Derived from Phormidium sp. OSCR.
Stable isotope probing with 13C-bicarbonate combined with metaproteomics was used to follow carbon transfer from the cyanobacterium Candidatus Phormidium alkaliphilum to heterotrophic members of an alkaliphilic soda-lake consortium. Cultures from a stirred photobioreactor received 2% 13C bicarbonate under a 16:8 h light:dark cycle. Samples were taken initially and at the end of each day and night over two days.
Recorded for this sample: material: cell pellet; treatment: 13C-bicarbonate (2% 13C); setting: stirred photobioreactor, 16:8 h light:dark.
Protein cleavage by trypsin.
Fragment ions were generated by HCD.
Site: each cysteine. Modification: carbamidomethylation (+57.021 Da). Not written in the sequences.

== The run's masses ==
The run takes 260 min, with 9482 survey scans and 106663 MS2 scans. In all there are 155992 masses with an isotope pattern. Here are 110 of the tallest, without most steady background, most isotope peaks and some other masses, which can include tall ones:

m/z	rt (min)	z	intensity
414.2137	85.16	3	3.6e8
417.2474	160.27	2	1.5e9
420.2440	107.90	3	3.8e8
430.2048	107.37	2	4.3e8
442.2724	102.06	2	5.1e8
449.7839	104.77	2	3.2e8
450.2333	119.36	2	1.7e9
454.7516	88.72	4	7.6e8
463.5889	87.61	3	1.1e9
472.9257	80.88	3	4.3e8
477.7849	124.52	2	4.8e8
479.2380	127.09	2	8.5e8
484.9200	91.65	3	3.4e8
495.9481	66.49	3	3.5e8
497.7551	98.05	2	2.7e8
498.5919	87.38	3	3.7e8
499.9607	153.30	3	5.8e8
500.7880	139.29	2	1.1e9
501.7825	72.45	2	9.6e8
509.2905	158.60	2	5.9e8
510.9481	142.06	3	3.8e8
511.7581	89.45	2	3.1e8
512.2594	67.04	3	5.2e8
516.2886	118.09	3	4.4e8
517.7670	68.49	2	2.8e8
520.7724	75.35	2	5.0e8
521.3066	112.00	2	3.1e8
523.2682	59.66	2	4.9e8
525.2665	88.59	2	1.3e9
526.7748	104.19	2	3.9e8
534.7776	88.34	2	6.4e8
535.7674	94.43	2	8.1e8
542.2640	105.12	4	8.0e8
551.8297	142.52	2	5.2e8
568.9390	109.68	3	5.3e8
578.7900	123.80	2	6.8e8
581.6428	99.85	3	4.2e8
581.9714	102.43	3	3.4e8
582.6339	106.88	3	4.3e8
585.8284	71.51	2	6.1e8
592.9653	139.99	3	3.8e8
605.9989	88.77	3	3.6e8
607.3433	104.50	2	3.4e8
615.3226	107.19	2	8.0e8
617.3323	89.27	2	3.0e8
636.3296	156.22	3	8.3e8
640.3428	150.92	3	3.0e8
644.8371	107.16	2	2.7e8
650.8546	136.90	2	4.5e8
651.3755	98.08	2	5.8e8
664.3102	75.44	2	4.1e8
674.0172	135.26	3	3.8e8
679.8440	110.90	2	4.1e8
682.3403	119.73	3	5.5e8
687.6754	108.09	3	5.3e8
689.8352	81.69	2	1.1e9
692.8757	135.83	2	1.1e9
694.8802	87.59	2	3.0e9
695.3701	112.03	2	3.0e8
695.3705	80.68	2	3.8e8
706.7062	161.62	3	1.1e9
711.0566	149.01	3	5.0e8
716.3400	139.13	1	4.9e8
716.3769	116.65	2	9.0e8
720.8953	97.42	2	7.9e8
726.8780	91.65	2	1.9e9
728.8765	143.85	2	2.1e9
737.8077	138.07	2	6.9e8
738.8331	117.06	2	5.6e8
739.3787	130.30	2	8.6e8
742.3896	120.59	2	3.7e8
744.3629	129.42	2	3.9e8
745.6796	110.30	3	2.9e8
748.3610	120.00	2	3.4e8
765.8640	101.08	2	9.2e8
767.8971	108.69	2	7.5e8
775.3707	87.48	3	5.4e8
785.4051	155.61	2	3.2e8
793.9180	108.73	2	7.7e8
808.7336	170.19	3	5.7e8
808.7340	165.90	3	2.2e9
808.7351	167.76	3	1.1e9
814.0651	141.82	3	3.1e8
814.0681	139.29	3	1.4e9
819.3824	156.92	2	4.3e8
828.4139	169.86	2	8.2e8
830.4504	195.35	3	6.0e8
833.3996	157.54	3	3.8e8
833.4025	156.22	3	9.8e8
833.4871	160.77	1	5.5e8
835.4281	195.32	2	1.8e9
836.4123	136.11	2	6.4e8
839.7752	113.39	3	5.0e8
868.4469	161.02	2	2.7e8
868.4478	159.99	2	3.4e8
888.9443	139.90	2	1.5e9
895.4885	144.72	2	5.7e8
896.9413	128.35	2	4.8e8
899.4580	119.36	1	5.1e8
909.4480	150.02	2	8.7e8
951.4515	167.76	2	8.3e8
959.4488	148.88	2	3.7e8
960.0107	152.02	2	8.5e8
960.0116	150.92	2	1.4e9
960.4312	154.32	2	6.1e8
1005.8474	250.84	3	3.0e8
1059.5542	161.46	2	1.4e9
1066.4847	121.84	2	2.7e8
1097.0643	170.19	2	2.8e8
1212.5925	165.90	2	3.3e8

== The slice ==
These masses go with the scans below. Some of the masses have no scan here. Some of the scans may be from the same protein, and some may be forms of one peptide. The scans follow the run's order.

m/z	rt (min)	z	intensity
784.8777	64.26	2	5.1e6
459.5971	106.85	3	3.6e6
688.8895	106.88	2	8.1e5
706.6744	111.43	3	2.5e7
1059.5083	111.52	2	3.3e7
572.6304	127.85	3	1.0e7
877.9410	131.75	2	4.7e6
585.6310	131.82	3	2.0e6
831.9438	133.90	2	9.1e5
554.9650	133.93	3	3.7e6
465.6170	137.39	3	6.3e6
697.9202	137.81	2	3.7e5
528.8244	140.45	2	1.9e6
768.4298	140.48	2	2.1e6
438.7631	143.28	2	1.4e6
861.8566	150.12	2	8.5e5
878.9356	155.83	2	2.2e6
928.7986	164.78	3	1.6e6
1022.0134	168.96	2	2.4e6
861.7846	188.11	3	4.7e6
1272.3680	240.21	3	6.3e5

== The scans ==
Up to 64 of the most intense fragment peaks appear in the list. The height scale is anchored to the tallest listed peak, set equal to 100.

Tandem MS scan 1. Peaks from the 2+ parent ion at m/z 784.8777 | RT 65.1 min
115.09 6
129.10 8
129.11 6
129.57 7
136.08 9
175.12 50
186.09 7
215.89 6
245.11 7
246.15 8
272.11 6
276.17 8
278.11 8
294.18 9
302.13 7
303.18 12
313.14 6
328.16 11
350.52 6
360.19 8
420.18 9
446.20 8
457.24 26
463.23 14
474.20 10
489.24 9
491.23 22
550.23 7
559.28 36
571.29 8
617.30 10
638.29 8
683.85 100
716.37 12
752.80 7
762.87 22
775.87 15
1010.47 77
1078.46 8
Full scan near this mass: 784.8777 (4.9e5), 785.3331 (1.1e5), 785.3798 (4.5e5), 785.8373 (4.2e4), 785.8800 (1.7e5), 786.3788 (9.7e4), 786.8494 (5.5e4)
First choice: none found

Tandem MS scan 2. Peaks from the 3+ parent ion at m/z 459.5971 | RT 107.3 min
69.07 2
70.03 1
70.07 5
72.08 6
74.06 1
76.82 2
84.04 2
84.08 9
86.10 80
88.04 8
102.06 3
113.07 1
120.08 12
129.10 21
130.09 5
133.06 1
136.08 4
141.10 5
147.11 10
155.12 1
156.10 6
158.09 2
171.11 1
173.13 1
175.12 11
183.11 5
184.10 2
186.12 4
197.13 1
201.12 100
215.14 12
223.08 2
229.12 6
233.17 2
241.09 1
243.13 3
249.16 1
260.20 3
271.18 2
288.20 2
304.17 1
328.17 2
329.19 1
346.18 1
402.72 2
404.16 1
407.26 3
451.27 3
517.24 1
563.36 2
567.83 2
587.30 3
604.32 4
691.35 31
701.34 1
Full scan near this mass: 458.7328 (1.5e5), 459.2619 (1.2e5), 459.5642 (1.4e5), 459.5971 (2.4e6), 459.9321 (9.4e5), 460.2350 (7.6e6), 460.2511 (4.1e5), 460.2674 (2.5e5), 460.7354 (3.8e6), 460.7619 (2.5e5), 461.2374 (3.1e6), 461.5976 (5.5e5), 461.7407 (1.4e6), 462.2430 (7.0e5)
First choice: LESGKGELGVFIK 99%
Ion assignments:
m/z 147.11: y1 +K
m/z 74.06: y1++
m/z 260.20: y2 +I
m/z 407.26: y3 +F
m/z 563.36: y5 +GV
m/z 567.83: y11++
m/z 243.13: b2 +LE
m/z 129.10: y1-H2O
m/z 130.09: y1-NH3
m/z 215.14: a2
m/z 304.17: internal GVF
m/z 72.08: imm V
m/z 84.04: imm E-H2O
m/z 84.08: imm K-NH3
m/z 86.10: imm L/I
m/z 102.06: imm E
m/z 120.08: imm F

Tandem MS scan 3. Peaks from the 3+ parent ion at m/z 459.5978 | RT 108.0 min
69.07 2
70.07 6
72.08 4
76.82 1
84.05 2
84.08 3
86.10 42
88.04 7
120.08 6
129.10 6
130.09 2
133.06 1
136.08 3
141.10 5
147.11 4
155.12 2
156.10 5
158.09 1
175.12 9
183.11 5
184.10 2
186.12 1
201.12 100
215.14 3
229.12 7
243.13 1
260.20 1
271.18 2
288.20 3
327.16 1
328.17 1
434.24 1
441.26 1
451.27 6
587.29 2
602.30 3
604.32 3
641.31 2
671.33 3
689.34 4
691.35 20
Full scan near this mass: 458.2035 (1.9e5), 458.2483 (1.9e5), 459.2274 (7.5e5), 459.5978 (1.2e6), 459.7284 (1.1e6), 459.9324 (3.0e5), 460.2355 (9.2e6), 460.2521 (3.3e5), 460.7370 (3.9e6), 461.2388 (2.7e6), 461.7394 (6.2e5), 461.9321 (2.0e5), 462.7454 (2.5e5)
The same precursor as scan 2. Recurring here: scan 2's b2, y1 and y2.
First choice: LESGKGELGVFIK 90%
Ion assignments:
m/z 147.11: y1 +K
m/z 260.20: y2 +I
m/z 243.13: b2 +LE
m/z 129.10: y1-H2O
m/z 130.09: y1-NH3
m/z 215.14: a2
m/z 72.08: imm V
m/z 84.05: imm E-H2O
m/z 84.08: imm K-NH3
m/z 86.10: imm L/I
m/z 120.08: imm F

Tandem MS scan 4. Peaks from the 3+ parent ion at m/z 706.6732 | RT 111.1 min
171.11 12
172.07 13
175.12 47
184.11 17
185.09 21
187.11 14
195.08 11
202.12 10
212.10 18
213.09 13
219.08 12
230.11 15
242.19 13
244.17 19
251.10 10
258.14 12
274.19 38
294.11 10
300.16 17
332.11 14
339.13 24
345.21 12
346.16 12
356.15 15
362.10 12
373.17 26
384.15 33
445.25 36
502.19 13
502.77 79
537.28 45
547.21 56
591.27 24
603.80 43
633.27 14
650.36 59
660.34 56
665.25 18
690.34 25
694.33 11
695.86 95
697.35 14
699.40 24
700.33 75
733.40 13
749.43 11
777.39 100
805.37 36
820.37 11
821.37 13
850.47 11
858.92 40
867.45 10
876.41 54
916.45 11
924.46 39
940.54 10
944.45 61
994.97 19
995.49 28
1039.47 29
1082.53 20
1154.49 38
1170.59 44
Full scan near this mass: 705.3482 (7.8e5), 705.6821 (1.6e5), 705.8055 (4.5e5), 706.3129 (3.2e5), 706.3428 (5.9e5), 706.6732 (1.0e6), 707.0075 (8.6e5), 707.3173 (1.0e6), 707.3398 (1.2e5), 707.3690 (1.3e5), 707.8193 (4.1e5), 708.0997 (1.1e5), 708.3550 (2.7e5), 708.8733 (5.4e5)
First choice: QTGNYYALSDDRGFVSPAR with an M+1 precursor 99%
Ion assignments:
m/z 175.12: y1 +R
m/z 733.40: y7
m/z 445.25: y8++ +R
m/z 502.77: y9++ +D
m/z 603.80: y11++ +SD
m/z 660.34: y12++ +L
m/z 695.86: y13++ +A
m/z 777.39: y14++ +Y
m/z 858.92: y15++ +Y
m/z 944.45: y17++ +GN
m/z 994.97: y18++ +T
m/z 230.11: b2 +QT
m/z 212.10: b2-H2O
m/z 213.09: b2-NH3
m/z 384.15: b4-NH3
m/z 547.21: b5-NH3
m/z 202.12: a2
m/z 700.33: precursor-H2O+++
m/z 172.07: internal GN
m/z 185.09: internal SP
m/z 187.11: internal VS

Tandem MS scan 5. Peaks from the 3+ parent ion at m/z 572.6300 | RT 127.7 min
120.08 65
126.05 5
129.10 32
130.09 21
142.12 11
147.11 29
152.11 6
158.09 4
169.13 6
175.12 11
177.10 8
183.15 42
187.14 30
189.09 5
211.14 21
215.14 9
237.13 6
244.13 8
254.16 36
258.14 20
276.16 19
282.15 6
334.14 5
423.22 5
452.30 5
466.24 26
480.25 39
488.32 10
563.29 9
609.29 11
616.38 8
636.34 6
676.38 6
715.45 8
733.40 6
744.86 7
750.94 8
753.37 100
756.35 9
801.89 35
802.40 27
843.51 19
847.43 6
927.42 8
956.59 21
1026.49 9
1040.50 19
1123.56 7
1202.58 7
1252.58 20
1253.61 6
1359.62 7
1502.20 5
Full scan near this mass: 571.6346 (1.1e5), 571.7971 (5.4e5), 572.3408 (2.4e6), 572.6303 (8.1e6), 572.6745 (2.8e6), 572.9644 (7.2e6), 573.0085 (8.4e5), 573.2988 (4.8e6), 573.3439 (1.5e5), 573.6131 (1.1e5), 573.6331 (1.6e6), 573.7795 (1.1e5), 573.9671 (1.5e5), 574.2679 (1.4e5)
First choice: IPPRPDLGNFEGFEK 99%
Ion assignments:
m/z 147.11: y1 +K
m/z 276.16: y2 +E
m/z 423.22: y3 +F
m/z 480.25: y4 +G
m/z 609.29: y5 +E
m/z 756.35: y6 +F
m/z 927.42: y8 +GN
m/z 1040.50: y9 +L
m/z 1252.58: y11 +PD
m/z 753.37: y13++ +PR
m/z 801.89: y14++ +P
m/z 211.14: b2 +IP
m/z 676.38: b6
m/z 129.10: y1-H2O
m/z 130.09: y1-NH3
m/z 258.14: y2-H2O
m/z 744.86: y13-NH3++
m/z 183.15: a2
m/z 254.16: internal PR
m/z 334.14: internal FEG
m/z 466.24: internal PRPD
m/z 563.29: internal PPRPD
m/z 636.34: internal PRPDLG
m/z 120.08: imm F

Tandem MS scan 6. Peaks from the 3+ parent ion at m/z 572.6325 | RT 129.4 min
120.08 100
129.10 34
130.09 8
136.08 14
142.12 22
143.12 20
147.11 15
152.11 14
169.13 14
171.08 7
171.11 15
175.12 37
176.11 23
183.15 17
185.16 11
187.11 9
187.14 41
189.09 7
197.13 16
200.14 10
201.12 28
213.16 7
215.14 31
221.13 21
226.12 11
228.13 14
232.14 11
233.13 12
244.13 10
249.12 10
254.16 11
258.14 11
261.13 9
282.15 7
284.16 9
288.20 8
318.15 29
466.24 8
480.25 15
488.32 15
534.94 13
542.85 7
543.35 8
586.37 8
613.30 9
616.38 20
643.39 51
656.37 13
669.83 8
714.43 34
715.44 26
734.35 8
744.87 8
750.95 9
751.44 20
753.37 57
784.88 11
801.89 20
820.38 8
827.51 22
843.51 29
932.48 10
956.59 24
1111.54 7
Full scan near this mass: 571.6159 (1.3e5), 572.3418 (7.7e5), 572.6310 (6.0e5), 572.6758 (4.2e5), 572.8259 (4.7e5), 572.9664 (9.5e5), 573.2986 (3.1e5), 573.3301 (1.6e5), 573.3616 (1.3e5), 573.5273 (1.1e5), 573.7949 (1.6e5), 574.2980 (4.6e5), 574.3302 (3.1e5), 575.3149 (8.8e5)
The same precursor as scan 5, but 2 min later. Shared peaks include scan 5's y1, y4, y13++ and y14++.
First choice: IPPRPDLGNFEGFEK 90%
Ion assignments:
m/z 147.11: y1 +K
m/z 480.25: y4 +GFE
m/z 753.37: y13++
m/z 801.89: y14++ +P
m/z 534.94: y14+++
m/z 129.10: y1-H2O
m/z 130.09: y1-NH3
m/z 258.14: y2-H2O
m/z 744.87: y13-NH3++
m/z 543.35: b5-H2O
m/z 183.15: a2
m/z 466.24: internal PRPD
m/z 120.08: imm F
Probably mixed in: GIM[Oxidation]LAGGGALLR (2+, m/z 572.83): b2 171.11, y1 175.12, y2 288.20, b3 318.15, y6 586.37, y7 643.39, y8 714.43, y9 827.51

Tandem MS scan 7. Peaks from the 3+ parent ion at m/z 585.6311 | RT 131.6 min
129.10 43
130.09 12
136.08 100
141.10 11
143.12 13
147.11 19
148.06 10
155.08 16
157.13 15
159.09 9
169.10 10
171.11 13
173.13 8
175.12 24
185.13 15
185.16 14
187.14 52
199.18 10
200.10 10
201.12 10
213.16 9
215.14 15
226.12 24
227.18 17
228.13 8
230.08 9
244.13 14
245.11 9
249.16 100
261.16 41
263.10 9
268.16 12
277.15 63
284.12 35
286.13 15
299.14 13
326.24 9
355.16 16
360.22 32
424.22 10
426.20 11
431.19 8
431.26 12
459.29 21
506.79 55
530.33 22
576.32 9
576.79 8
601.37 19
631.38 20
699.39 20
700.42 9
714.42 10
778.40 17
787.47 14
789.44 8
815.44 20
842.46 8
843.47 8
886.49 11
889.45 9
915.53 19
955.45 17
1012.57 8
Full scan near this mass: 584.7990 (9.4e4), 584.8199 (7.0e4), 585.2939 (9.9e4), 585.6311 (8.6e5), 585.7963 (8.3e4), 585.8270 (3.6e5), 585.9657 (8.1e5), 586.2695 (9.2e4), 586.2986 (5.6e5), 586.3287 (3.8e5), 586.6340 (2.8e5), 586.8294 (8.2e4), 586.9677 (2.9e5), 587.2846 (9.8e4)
First choice: LYFPADASQMTAVVNK 99%
Ion assignments:
m/z 147.11: y1 +K
m/z 261.16: y2 +N
m/z 360.22: y3 +V
m/z 459.29: y4 +V
m/z 530.33: y5 +A
m/z 631.38: y6 +T
m/z 277.15: b2 +LY
m/z 424.22: b3 +F
m/z 129.10: y1-H2O
m/z 130.09: y1-NH3
m/z 244.13: y2-NH3
m/z 249.16: a2
m/z 284.12: internal PAD
m/z 355.16: internal PADA
m/z 431.19: internal FPAD
m/z 136.08: imm Y

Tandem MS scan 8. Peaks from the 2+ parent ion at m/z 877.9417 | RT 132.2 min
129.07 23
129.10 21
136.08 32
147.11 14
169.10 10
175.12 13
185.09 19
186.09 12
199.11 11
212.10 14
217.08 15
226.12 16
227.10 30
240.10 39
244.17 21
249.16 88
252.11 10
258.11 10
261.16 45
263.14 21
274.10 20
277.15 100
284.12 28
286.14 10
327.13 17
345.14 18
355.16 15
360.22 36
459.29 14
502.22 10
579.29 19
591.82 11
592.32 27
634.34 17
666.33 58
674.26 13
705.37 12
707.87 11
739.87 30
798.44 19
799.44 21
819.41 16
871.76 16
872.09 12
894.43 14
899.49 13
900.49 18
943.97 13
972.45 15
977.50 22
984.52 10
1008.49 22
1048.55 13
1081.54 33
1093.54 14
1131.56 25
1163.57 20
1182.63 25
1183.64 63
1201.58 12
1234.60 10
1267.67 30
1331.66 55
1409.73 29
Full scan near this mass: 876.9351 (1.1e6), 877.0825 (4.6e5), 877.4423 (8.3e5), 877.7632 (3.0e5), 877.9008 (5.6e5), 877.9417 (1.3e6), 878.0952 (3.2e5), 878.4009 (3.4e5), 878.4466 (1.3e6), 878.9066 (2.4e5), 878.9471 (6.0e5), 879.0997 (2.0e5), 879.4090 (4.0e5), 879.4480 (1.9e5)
The same neutral mass as scan 7, in a different charge state. The peaks in common include scan 7's b2, y1, y2, y3 and y4.
First choice: LYFPADASQMTAVVNK 99%
Ion assignments:
m/z 147.11: y1 +K
m/z 261.16: y2 +N
m/z 360.22: y3 +V
m/z 459.29: y4 +V
m/z 977.50: y9
m/z 1048.55: y10 +A
m/z 1163.57: y11 +D
m/z 1234.60: y12 +A
m/z 1331.66: y13 +P
m/z 666.33: y13++
m/z 739.87: y14++ +F
m/z 277.15: b2 +LY
m/z 129.10: y1-H2O
m/z 249.16: a2
m/z 258.11: internal ADA
m/z 274.10: internal DAS
m/z 284.12: internal PAD
m/z 345.14: internal ADAS
m/z 355.16: internal PADA
m/z 136.08: imm Y

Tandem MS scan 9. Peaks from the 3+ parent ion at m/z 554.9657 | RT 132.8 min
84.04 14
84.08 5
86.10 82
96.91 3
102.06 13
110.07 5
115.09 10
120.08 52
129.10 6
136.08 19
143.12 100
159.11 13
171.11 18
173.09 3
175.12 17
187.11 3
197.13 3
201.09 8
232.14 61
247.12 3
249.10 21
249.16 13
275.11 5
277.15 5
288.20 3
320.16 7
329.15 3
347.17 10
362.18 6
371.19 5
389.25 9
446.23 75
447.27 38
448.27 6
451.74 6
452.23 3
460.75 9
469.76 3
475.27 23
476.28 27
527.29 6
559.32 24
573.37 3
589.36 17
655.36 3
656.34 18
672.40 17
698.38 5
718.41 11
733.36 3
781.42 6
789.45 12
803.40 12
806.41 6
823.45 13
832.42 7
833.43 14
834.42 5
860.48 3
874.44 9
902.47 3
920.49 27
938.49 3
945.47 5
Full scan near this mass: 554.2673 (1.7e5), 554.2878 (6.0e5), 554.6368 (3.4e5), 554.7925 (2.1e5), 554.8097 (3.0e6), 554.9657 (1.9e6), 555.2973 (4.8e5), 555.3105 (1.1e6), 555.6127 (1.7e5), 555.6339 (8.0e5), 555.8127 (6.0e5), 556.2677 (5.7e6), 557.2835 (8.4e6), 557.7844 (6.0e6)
First choice: RLQEEFAAELSTLR 99%
Ion assignments:
m/z 175.12: y1 +R
m/z 288.20: y2 +L
m/z 389.25: y3 +T
m/z 476.28: y4 +S
m/z 589.36: y5 +L
m/z 718.41: y6 +E
m/z 789.45: y7 +A
m/z 860.48: y8 +A
m/z 527.29: b4
m/z 656.34: b5 +E
m/z 803.40: b6 +F
m/z 874.44: b7 +A
m/z 945.47: b8 +A
m/z 320.16: b5-NH3++
m/z 371.19: internal LQE
m/z 84.04: imm E-H2O
m/z 86.10: imm L/I
m/z 102.06: imm E
m/z 120.08: imm F

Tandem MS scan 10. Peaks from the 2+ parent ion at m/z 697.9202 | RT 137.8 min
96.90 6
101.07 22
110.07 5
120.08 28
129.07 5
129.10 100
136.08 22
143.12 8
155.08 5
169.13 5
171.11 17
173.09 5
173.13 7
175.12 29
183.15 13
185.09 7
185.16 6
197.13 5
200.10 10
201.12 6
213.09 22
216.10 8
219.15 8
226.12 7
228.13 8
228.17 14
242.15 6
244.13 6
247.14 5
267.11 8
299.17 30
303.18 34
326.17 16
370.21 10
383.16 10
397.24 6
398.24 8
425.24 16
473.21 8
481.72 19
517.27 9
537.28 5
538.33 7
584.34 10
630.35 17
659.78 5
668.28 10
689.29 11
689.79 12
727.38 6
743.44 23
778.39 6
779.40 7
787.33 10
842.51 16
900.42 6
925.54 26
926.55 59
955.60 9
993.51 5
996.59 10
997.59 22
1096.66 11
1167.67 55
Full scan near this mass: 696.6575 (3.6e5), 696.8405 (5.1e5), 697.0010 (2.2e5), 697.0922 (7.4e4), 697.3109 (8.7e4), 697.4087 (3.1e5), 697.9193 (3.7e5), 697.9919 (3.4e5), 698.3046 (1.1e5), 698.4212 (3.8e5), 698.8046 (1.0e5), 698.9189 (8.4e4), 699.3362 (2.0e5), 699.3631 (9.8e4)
First choice: KVPDIVILVDQR 99%
Ion assignments:
m/z 175.12: y1 +R
m/z 303.18: y2 +Q
m/z 517.27: y4 +VD
m/z 630.35: y5 +L
m/z 743.44: y6 +I
m/z 842.51: y7 +V
m/z 1167.67: y10 +PDI
m/z 584.34: y10++
m/z 228.17: b2 +KV
m/z 538.33: b10-NH3++
m/z 326.17: internal PDI
m/z 425.24: internal VPDI
m/z 101.07: imm Q

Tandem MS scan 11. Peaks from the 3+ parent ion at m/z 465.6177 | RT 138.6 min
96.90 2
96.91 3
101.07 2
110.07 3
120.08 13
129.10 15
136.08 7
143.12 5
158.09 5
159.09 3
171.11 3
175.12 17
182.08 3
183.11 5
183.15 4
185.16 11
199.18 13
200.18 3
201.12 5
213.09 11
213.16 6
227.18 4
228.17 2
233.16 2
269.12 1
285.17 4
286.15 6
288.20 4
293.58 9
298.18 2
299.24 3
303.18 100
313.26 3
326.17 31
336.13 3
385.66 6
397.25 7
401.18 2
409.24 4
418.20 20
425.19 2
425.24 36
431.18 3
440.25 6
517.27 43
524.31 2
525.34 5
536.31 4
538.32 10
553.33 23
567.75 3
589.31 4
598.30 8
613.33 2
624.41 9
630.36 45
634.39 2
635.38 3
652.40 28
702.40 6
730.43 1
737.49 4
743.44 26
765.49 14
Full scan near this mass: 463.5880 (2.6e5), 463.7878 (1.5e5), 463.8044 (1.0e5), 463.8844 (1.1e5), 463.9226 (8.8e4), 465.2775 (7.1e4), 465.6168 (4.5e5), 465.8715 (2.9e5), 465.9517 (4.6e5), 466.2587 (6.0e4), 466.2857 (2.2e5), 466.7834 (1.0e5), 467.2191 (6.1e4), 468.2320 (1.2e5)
Same neutral mass as scan 10, in a different charge state. The peaks in common include that scan's b2, y1, y2, y4, y5 and y6.
First choice: KVPDIVILVDQR 99%
Ion assignments:
m/z 175.12: y1 +R
m/z 303.18: y2 +Q
m/z 418.20: y3 +D
m/z 517.27: y4 +V
m/z 630.36: y5 +L
m/z 743.44: y6 +I
m/z 228.17: b2 +KV
m/z 440.25: b4 +PD
m/z 553.33: b5 +I
m/z 652.40: b6 +V
m/z 765.49: b7 +I
m/z 158.09: y1-NH3
m/z 285.17: y2-H2O
m/z 286.15: y2-NH3
m/z 401.18: y3-NH3
m/z 613.33: y5-NH3
m/z 536.31: b5-NH3
m/z 634.39: b6-H2O
m/z 635.38: b6-NH3
m/z 538.32: b10-NH3++
m/z 200.18: a2
m/z 525.34: a5
m/z 624.41: a6
m/z 737.49: a7
m/z 185.16: internal IV-CO
m/z 199.18: internal IL-CO
m/z 213.09: internal PD
m/z 213.16: internal IV
m/z 227.18: internal IL
m/z 326.17: internal PDI
m/z 425.24: internal VPDI
m/z 101.07: imm Q

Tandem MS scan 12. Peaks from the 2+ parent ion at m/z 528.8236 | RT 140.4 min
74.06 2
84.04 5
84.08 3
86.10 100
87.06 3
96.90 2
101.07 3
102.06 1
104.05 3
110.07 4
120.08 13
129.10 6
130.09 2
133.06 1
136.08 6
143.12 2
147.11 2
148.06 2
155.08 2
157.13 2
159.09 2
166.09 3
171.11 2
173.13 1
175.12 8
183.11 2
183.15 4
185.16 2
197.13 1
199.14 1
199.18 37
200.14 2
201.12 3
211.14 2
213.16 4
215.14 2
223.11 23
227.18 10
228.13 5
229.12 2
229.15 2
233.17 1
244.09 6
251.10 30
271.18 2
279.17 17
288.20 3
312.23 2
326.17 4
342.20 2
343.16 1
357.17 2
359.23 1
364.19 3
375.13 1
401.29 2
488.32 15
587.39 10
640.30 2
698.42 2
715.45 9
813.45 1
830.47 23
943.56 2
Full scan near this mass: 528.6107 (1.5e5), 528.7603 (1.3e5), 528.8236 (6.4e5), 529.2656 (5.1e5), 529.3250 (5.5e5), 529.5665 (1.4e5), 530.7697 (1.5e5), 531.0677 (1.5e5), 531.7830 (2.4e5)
First choice: LLDQVSILR 99%
Ion assignments:
m/z 175.12: y1 +R
m/z 288.20: y2 +L
m/z 401.29: y3 +I
m/z 488.32: y4 +S
m/z 587.39: y5 +V
m/z 715.45: y6 +Q
m/z 830.47: y7 +D
m/z 943.56: y8 +L
m/z 227.18: b2 +LL
m/z 342.20: b3 +D
m/z 271.18: y2-NH3
m/z 698.42: y6-NH3
m/z 813.45: y7-NH3
m/z 199.18: a2
m/z 173.13: internal SI-CO
m/z 183.11: internal SI-H2O
m/z 200.14: internal QV-CO
m/z 201.12: internal SI
m/z 228.13: internal QV
m/z 229.12: internal LD
m/z 244.09: internal DQ
m/z 343.16: internal DQV
m/z 357.17: internal LDQ
m/z 84.04: imm Q-NH3
m/z 86.10: imm L/I
m/z 101.07: imm Q

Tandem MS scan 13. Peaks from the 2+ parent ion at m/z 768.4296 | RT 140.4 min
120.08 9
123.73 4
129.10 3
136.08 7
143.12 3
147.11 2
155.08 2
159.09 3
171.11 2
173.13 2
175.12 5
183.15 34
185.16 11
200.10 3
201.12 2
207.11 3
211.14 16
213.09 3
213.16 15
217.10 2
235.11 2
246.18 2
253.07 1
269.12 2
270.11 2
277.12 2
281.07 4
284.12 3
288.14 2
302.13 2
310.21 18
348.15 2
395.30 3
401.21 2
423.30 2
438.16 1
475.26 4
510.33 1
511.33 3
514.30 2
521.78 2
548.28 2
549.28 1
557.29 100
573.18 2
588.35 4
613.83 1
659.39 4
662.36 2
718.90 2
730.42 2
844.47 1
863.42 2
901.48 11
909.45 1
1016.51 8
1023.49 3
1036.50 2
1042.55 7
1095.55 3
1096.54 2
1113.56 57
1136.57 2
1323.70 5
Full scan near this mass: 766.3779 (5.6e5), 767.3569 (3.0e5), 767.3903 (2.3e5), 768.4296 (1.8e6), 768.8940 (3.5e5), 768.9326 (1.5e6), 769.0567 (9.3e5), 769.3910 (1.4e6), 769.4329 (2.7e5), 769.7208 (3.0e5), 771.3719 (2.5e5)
First choice: VLPIPN[Deamidated]GNAAISNVR 99%
Ion assignments:
m/z 175.12: y1 +R
m/z 475.26: y4 +SNV
m/z 588.35: y5 +I
m/z 659.39: y6 +A
m/z 730.42: y7 +A
m/z 844.47: y8 +N
m/z 901.48: y9 +G
m/z 1016.51: y10 +N[Deamidated]
m/z 1113.56: y11 +P
m/z 557.29: y11++
m/z 613.83: y12++ +I
m/z 1323.70: y13 +P
m/z 662.36: y13++
m/z 718.90: y14++ +L
m/z 213.16: b2 +VL
m/z 310.21: b3 +P
m/z 423.30: b4 +I
m/z 1095.55: y11-H2O
m/z 1096.54: y11-NH3
m/z 548.28: y11-H2O++
m/z 185.16: a2
m/z 395.30: a4
m/z 173.13: internal IS-CO
m/z 183.15: internal LP-CO
m/z 201.12: internal IS
m/z 211.14: internal LP
m/z 213.09: internal PN[Deamidated]
m/z 270.11: internal PN[Deamidated]G

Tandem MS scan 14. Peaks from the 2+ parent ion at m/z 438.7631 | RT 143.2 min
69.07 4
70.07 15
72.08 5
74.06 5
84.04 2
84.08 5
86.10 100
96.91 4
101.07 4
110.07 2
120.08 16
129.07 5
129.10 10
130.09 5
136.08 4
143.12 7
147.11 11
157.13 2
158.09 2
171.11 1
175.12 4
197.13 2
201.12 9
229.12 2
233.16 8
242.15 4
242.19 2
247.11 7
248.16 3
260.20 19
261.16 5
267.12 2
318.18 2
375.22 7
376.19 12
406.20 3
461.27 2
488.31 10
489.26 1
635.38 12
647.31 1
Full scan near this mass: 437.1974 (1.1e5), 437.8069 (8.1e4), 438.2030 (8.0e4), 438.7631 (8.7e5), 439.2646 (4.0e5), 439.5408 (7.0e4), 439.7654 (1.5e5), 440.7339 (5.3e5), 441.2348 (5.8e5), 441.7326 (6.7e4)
First choice: AGIFLDLK 95%
Ion assignments:
m/z 147.11: y1 +K
m/z 260.20: y2 +L
m/z 375.22: y3 +D
m/z 488.31: y4 +L
m/z 635.38: y5 +F
m/z 129.07: b2 +AG
m/z 242.15: b3 +I
m/z 129.10: y1-H2O
m/z 130.09: y1-NH3
m/z 242.19: y2-H2O
m/z 101.07: a2
m/z 143.12: internal GI-CO
m/z 171.11: internal GI
m/z 201.12: internal LD-CO
m/z 229.12: internal LD
m/z 233.16: internal IF-CO
m/z 261.16: internal IF
m/z 318.18: internal GIF
m/z 376.19: internal FLD
m/z 84.08: imm K-NH3
m/z 86.10: imm L/I
m/z 120.08: imm F

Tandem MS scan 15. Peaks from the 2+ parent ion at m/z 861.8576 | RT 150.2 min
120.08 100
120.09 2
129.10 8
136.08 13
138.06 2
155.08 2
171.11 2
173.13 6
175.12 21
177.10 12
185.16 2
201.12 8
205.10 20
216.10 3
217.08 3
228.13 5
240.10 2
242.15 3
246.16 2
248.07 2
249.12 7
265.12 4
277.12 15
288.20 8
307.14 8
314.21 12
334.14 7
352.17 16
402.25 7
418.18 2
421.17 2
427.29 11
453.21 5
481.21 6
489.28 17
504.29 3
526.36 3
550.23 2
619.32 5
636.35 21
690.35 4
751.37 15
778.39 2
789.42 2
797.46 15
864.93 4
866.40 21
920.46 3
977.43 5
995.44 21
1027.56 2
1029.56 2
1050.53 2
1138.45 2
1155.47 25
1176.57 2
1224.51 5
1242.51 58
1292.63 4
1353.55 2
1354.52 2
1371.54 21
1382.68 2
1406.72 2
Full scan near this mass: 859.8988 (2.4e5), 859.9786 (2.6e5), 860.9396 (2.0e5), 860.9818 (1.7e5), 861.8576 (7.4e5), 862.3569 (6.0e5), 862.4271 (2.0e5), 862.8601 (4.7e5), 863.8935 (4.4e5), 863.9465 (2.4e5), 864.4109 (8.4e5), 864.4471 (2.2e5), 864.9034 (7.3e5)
First choice: FGFESCEDDFSNLR 99%
Ion assignments:
m/z 175.12: y1 +R
m/z 288.20: y2 +L
m/z 402.25: y3 +N
m/z 489.28: y4 +S
m/z 636.35: y5 +F
m/z 751.37: y6 +D
m/z 866.40: y7 +D
m/z 995.44: y8 +E
m/z 1155.47: y9 +C
m/z 1242.51: y10 +S
m/z 1371.54: y11 +E
m/z 205.10: b2 +FG
m/z 352.17: b3 +F
m/z 481.21: b4 +E
m/z 619.32: y5-NH3
m/z 977.43: y8-H2O
m/z 1138.45: y9-NH3
m/z 1353.55: y11-H2O
m/z 1354.52: y11-NH3
m/z 550.23: b5-H2O
m/z 177.10: a2
m/z 453.21: a4
m/z 217.08: internal ES
m/z 228.13: internal NL
m/z 248.07: internal SC
m/z 249.12: internal FE-CO
m/z 277.12: internal FE
m/z 334.14: internal GFE
m/z 421.17: internal GFES
m/z 120.08: imm F

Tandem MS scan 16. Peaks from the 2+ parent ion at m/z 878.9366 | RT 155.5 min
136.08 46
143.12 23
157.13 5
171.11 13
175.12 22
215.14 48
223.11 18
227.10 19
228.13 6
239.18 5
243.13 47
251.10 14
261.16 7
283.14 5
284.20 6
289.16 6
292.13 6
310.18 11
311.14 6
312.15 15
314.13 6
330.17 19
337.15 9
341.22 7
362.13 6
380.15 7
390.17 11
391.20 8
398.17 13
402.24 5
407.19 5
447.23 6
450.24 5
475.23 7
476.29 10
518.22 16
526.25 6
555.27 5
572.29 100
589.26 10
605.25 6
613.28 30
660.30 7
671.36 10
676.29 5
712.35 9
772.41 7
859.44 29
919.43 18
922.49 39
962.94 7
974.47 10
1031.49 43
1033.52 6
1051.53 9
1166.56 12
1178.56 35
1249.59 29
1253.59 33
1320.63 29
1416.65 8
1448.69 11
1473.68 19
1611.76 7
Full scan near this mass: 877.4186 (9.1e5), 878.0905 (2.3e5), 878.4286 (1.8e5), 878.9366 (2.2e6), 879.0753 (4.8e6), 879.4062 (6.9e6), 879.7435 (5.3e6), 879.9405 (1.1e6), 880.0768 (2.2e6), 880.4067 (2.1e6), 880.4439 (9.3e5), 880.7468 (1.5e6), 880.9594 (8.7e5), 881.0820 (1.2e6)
First choice: GILGYSDEPLVSTDYK 99%
Ion assignments:
m/z 310.18: y2 +YK
m/z 526.25: y4 +TD
m/z 613.28: y5 +S
m/z 712.35: y6 +V
m/z 922.49: y8 +PL
m/z 1051.53: y9 +E
m/z 1166.56: y10 +D
m/z 1253.59: y11 +S
m/z 1416.65: y12 +Y
m/z 1473.68: y13 +G
m/z 171.11: b2 +GI
m/z 284.20: b3 +L
m/z 341.22: b4 +G
m/z 407.19: y3-H2O
m/z 1033.52: y9-H2O
m/z 143.12: a2
m/z 136.08: imm Y

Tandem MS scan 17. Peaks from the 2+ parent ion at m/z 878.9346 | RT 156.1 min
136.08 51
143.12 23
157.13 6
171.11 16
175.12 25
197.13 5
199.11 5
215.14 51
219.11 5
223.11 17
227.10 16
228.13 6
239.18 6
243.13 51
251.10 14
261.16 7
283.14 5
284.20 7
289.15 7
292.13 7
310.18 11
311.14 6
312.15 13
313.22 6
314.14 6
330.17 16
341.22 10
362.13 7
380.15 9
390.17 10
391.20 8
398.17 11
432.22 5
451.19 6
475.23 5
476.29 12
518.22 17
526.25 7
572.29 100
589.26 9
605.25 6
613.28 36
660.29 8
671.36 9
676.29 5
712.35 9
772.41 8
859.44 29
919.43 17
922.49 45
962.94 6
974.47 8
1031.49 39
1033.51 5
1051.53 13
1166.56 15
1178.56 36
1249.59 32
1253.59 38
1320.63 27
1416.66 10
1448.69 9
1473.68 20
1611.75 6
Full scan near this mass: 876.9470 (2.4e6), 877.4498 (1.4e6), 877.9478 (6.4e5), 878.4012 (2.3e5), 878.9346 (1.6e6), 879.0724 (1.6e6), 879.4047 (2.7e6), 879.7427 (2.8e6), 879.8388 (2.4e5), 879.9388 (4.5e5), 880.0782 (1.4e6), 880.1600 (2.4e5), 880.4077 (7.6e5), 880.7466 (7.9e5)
The same precursor as scan 16. Shared peaks include scan 16's y5, y6, y8, y9, y10, y11, y12 and y13.
First choice: GILGYSDEPLVSTDYK 99%
Ion assignments:
m/z 310.18: y2 +YK
m/z 526.25: y4 +TD
m/z 613.28: y5 +S
m/z 712.35: y6 +V
m/z 922.49: y8 +PL
m/z 1051.53: y9 +E
m/z 1166.56: y10 +D
m/z 1253.59: y11 +S
m/z 1416.66: y12 +Y
m/z 1473.68: y13 +G
m/z 171.11: b2 +GI
m/z 284.20: b3 +L
m/z 341.22: b4 +G
m/z 1033.51: y9-H2O
m/z 143.12: a2
m/z 313.22: a4
m/z 136.08: imm Y

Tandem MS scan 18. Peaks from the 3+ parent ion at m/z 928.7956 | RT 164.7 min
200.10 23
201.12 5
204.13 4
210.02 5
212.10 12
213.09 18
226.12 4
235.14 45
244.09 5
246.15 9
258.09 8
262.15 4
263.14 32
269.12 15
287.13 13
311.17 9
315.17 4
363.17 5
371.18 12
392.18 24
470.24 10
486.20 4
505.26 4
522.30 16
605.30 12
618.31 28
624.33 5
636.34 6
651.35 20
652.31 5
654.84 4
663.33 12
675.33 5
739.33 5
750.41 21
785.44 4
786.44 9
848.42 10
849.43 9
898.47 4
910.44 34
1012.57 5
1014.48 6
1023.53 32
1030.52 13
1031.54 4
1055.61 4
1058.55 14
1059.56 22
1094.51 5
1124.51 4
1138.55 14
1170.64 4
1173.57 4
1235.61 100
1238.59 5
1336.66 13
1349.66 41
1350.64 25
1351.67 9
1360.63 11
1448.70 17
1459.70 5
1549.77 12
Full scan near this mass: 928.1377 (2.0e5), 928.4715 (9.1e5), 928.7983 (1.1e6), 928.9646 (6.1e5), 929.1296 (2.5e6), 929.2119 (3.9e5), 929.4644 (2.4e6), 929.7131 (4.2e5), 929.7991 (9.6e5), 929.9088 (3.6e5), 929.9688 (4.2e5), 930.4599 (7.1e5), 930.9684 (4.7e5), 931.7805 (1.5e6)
First choice: VYEIM[Oxidation]SKPCIVVNPDLCVEYIAR 99%
Ion assignments:
m/z 246.15: y2 +AR
m/z 522.30: y4 +YI
m/z 651.35: y5 +E
m/z 750.41: y6 +V
m/z 910.44: y7 +C
m/z 1023.53: y8 +L
m/z 1138.55: y9 +D
m/z 1235.61: y10 +P
m/z 618.31: y10++
m/z 1349.66: y11 +N
m/z 675.33: y11++
m/z 1448.70: y12 +V
m/z 263.14: b2 +VY
m/z 392.18: b3 +E
m/z 505.26: b4 +I
m/z 652.31: b5 +M[Oxidation]
m/z 739.33: b6 +S
m/z 1124.51: b9 +KPC
m/z 1336.66: b11 +IV
m/z 1549.77: b13 +VN
m/z 235.14: a2
m/z 212.10: internal NP
m/z 213.09: internal PD
m/z 258.09: internal PC
m/z 311.17: internal VNP
m/z 363.17: internal M[Oxidation]SK
m/z 371.18: internal PCI
m/z 470.24: internal PCIV
m/z 486.20: internal PDLC

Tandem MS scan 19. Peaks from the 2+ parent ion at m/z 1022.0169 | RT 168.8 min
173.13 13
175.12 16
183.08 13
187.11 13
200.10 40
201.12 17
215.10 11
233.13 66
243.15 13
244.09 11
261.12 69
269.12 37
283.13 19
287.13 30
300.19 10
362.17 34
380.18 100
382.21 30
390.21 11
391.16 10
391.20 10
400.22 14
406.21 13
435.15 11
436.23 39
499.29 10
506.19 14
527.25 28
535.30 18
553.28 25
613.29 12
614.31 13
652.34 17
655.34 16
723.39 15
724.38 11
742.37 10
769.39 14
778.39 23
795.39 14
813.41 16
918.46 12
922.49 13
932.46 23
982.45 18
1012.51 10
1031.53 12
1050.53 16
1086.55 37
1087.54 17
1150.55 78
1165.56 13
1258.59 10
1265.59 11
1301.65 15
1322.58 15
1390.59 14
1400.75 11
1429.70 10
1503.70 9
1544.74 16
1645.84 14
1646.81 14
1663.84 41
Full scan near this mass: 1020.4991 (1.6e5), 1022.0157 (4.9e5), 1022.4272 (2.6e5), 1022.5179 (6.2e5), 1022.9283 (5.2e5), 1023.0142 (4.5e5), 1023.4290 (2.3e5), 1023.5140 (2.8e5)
First choice: SAQVIENAQAMARQLQER 35%
Ion assignments:
m/z 175.12: y1 +R
m/z 1031.53: y8
m/z 1301.65: y11 +AQA
m/z 1544.74: y13 +EN
m/z 287.13: b3 +SAQ
m/z 499.29: b5 +VI
m/z 742.37: b7 +EN
m/z 813.41: b8 +A
m/z 1012.51: b10 +QA
m/z 655.34: y5-H2O
m/z 269.12: b3-H2O
m/z 724.38: b7-H2O
m/z 795.39: b8-H2O

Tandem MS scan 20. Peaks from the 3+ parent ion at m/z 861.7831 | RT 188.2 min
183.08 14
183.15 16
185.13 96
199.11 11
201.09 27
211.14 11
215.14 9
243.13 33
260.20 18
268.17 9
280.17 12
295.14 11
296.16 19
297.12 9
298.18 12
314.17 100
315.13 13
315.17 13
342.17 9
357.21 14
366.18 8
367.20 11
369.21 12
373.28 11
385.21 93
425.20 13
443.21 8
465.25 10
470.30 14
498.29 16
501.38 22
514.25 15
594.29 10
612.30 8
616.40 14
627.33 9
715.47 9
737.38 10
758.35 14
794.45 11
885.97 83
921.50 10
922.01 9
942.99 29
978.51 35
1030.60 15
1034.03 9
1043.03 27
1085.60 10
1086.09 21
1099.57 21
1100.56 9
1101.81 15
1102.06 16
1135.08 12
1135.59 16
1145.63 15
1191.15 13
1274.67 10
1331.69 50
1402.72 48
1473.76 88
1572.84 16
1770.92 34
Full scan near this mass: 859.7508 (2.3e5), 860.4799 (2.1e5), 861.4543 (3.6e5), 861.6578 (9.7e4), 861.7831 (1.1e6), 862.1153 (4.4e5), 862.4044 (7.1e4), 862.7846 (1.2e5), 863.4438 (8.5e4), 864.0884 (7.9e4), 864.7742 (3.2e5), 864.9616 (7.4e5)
First choice: no reliable match

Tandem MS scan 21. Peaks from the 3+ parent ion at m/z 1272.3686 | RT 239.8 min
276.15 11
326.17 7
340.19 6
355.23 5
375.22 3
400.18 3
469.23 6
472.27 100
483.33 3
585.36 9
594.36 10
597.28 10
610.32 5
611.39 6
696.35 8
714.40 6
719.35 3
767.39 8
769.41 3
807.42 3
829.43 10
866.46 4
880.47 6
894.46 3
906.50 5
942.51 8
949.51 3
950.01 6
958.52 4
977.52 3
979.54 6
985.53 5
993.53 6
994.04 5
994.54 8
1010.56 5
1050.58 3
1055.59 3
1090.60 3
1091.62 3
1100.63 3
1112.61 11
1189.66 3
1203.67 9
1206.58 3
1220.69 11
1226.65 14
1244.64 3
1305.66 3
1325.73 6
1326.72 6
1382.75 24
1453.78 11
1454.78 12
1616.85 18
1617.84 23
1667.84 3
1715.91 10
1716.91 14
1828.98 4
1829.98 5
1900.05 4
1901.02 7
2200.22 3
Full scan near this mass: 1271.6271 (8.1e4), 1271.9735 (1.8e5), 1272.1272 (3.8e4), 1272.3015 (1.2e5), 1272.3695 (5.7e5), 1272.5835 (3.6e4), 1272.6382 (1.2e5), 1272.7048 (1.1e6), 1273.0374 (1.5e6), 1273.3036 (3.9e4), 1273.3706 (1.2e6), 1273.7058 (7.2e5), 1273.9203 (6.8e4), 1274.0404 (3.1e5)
First choice: QLLKQPQSSPLPLEEQVAIVYAGVNGLLDEIPVEK 99%
Ion assignments:
m/z 276.15: y2 +EK
m/z 375.22: y3 +V
m/z 472.27: y4 +P
m/z 585.36: y5 +I
m/z 714.40: y6 +E
m/z 829.43: y7 +D
m/z 942.51: y8 +L
m/z 1055.59: y9 +L
m/z 1112.61: y10 +G
m/z 1226.65: y11 +N
m/z 1325.73: y12 +V
m/z 1382.75: y13 +G
m/z 1453.78: y14 +A
m/z 1616.85: y15 +Y
m/z 1715.91: y16 +V
m/z 1828.98: y17 +I
m/z 1900.05: y18 +A
m/z 355.23: b3 +QLL
m/z 483.33: b4 +K
m/z 611.39: b5 +Q
m/z 1010.56: b9
m/z 1220.69: b11 +PL
m/z 958.52: b17++
m/z 994.04: b18++ +A
m/z 1050.58: b19++ +I
m/z 594.36: b5-NH3
m/z 906.50: b8-NH3
m/z 993.53: b9-NH3
m/z 1203.67: b11-NH3
m/z 949.51: b17-H2O++
m/z 950.01: b17-NH3++
m/z 985.53: b18-NH3++
m/z 326.17: internal PVE
m/z 340.19: internal PLE
m/z 400.18: internal PQSS
m/z 469.23: internal PLEE
m/z 597.28: internal PLEEQ
m/z 610.32: internal PQSSPL
m/z 696.35: internal PLEEQV
m/z 994.54: b18++ M+1
m/z 1454.78: y14 M+1
m/z 1617.84: y15 M+1
m/z 1716.91: y16 M+1
m/z 1829.98: y17 M+1

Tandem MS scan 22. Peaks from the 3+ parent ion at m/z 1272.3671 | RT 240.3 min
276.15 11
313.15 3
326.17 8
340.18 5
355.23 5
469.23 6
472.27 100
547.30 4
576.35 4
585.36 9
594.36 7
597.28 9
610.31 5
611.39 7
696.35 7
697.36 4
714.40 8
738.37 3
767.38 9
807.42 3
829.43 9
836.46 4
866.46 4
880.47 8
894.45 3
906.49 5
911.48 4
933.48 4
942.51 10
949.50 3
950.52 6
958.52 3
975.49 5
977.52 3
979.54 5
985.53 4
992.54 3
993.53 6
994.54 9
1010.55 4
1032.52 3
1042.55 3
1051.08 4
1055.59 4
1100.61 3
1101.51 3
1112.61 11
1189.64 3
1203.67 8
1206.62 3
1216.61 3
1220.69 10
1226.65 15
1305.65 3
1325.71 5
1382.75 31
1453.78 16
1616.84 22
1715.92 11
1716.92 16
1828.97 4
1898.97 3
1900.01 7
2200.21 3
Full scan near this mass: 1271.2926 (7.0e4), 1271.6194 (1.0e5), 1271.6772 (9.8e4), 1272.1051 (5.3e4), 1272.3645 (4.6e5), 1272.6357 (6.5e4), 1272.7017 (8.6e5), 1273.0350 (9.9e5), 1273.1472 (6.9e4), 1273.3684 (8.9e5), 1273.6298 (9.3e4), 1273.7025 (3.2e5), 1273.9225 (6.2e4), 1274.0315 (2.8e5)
The same precursor as scan 21. Recurring here: scan 21's y10, y11, y12, y13, y14, y15, y16 and y17.
First choice: QLLKQPQSSPLPLEEQVAIVYAGVNGLLDEIPVEK 99%
Ion assignments:
m/z 276.15: y2 +EK
m/z 472.27: y4 +PV
m/z 585.36: y5 +I
m/z 714.40: y6 +E
m/z 829.43: y7 +D
m/z 942.51: y8 +L
m/z 1055.59: y9 +L
m/z 1112.61: y10 +G
m/z 1226.65: y11 +N
m/z 1325.71: y12 +V
m/z 1382.75: y13 +G
m/z 1453.78: y14 +A
m/z 1616.84: y15 +Y
m/z 1715.92: y16 +V
m/z 1828.97: y17 +I
m/z 1900.01: y18 +A
m/z 950.52: y18++
m/z 355.23: b3 +QLL
m/z 611.39: b5 +KQ
m/z 1010.55: b9
m/z 1220.69: b11 +PL
m/z 958.52: b17++
m/z 697.36: y6-NH3
m/z 594.36: b5-NH3
m/z 906.49: b8-NH3
m/z 992.54: b9-H2O
m/z 993.53: b9-NH3
m/z 1203.67: b11-NH3
m/z 949.50: b17-H2O++
m/z 985.53: b18-NH3++
m/z 313.15: internal PQS
m/z 326.17: internal PVE
m/z 340.18: internal PLE
m/z 469.23: internal PLEE
m/z 597.28: internal PLEEQ
m/z 610.31: internal PQSSPL
m/z 696.35: internal PLEEQV
m/z 1716.92: y16 M+1

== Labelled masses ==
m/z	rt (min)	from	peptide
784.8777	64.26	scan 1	unassigned
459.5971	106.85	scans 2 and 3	LESGKGELGVFIK
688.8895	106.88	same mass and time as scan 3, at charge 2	LESGKGELGVFIK
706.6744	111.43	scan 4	QTGNYYALSDDRGFVSPAR with an M+1 precursor
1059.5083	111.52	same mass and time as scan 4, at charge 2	QTGNYYALSDDRGFVSPAR with an M+1 precursor
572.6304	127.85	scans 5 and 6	IPPRPDLGNFEGFEK
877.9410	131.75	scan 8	LYFPADASQMTAVVNK
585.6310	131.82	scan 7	LYFPADASQMTAVVNK
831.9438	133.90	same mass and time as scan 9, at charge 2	RLQEEFAAELSTLR
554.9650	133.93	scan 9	RLQEEFAAELSTLR
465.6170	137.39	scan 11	KVPDIVILVDQR
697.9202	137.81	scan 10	KVPDIVILVDQR
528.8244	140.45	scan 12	LLDQVSILR
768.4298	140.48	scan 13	VLPIPN[Deamidated]GNAAISNVR
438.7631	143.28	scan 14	AGIFLDLK
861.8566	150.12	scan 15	FGFESCEDDFSNLR
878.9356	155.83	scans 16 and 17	GILGYSDEPLVSTDYK
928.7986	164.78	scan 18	VYEIM[Oxidation]SKPCIVVNPDLCVEYIAR
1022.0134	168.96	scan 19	SAQVIENAQAMARQLQER (only a guess)
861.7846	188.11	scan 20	unassigned
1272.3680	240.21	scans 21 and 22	QLLKQPQSSPLPLEEQVAIVYAGVNGLLDEIPVEK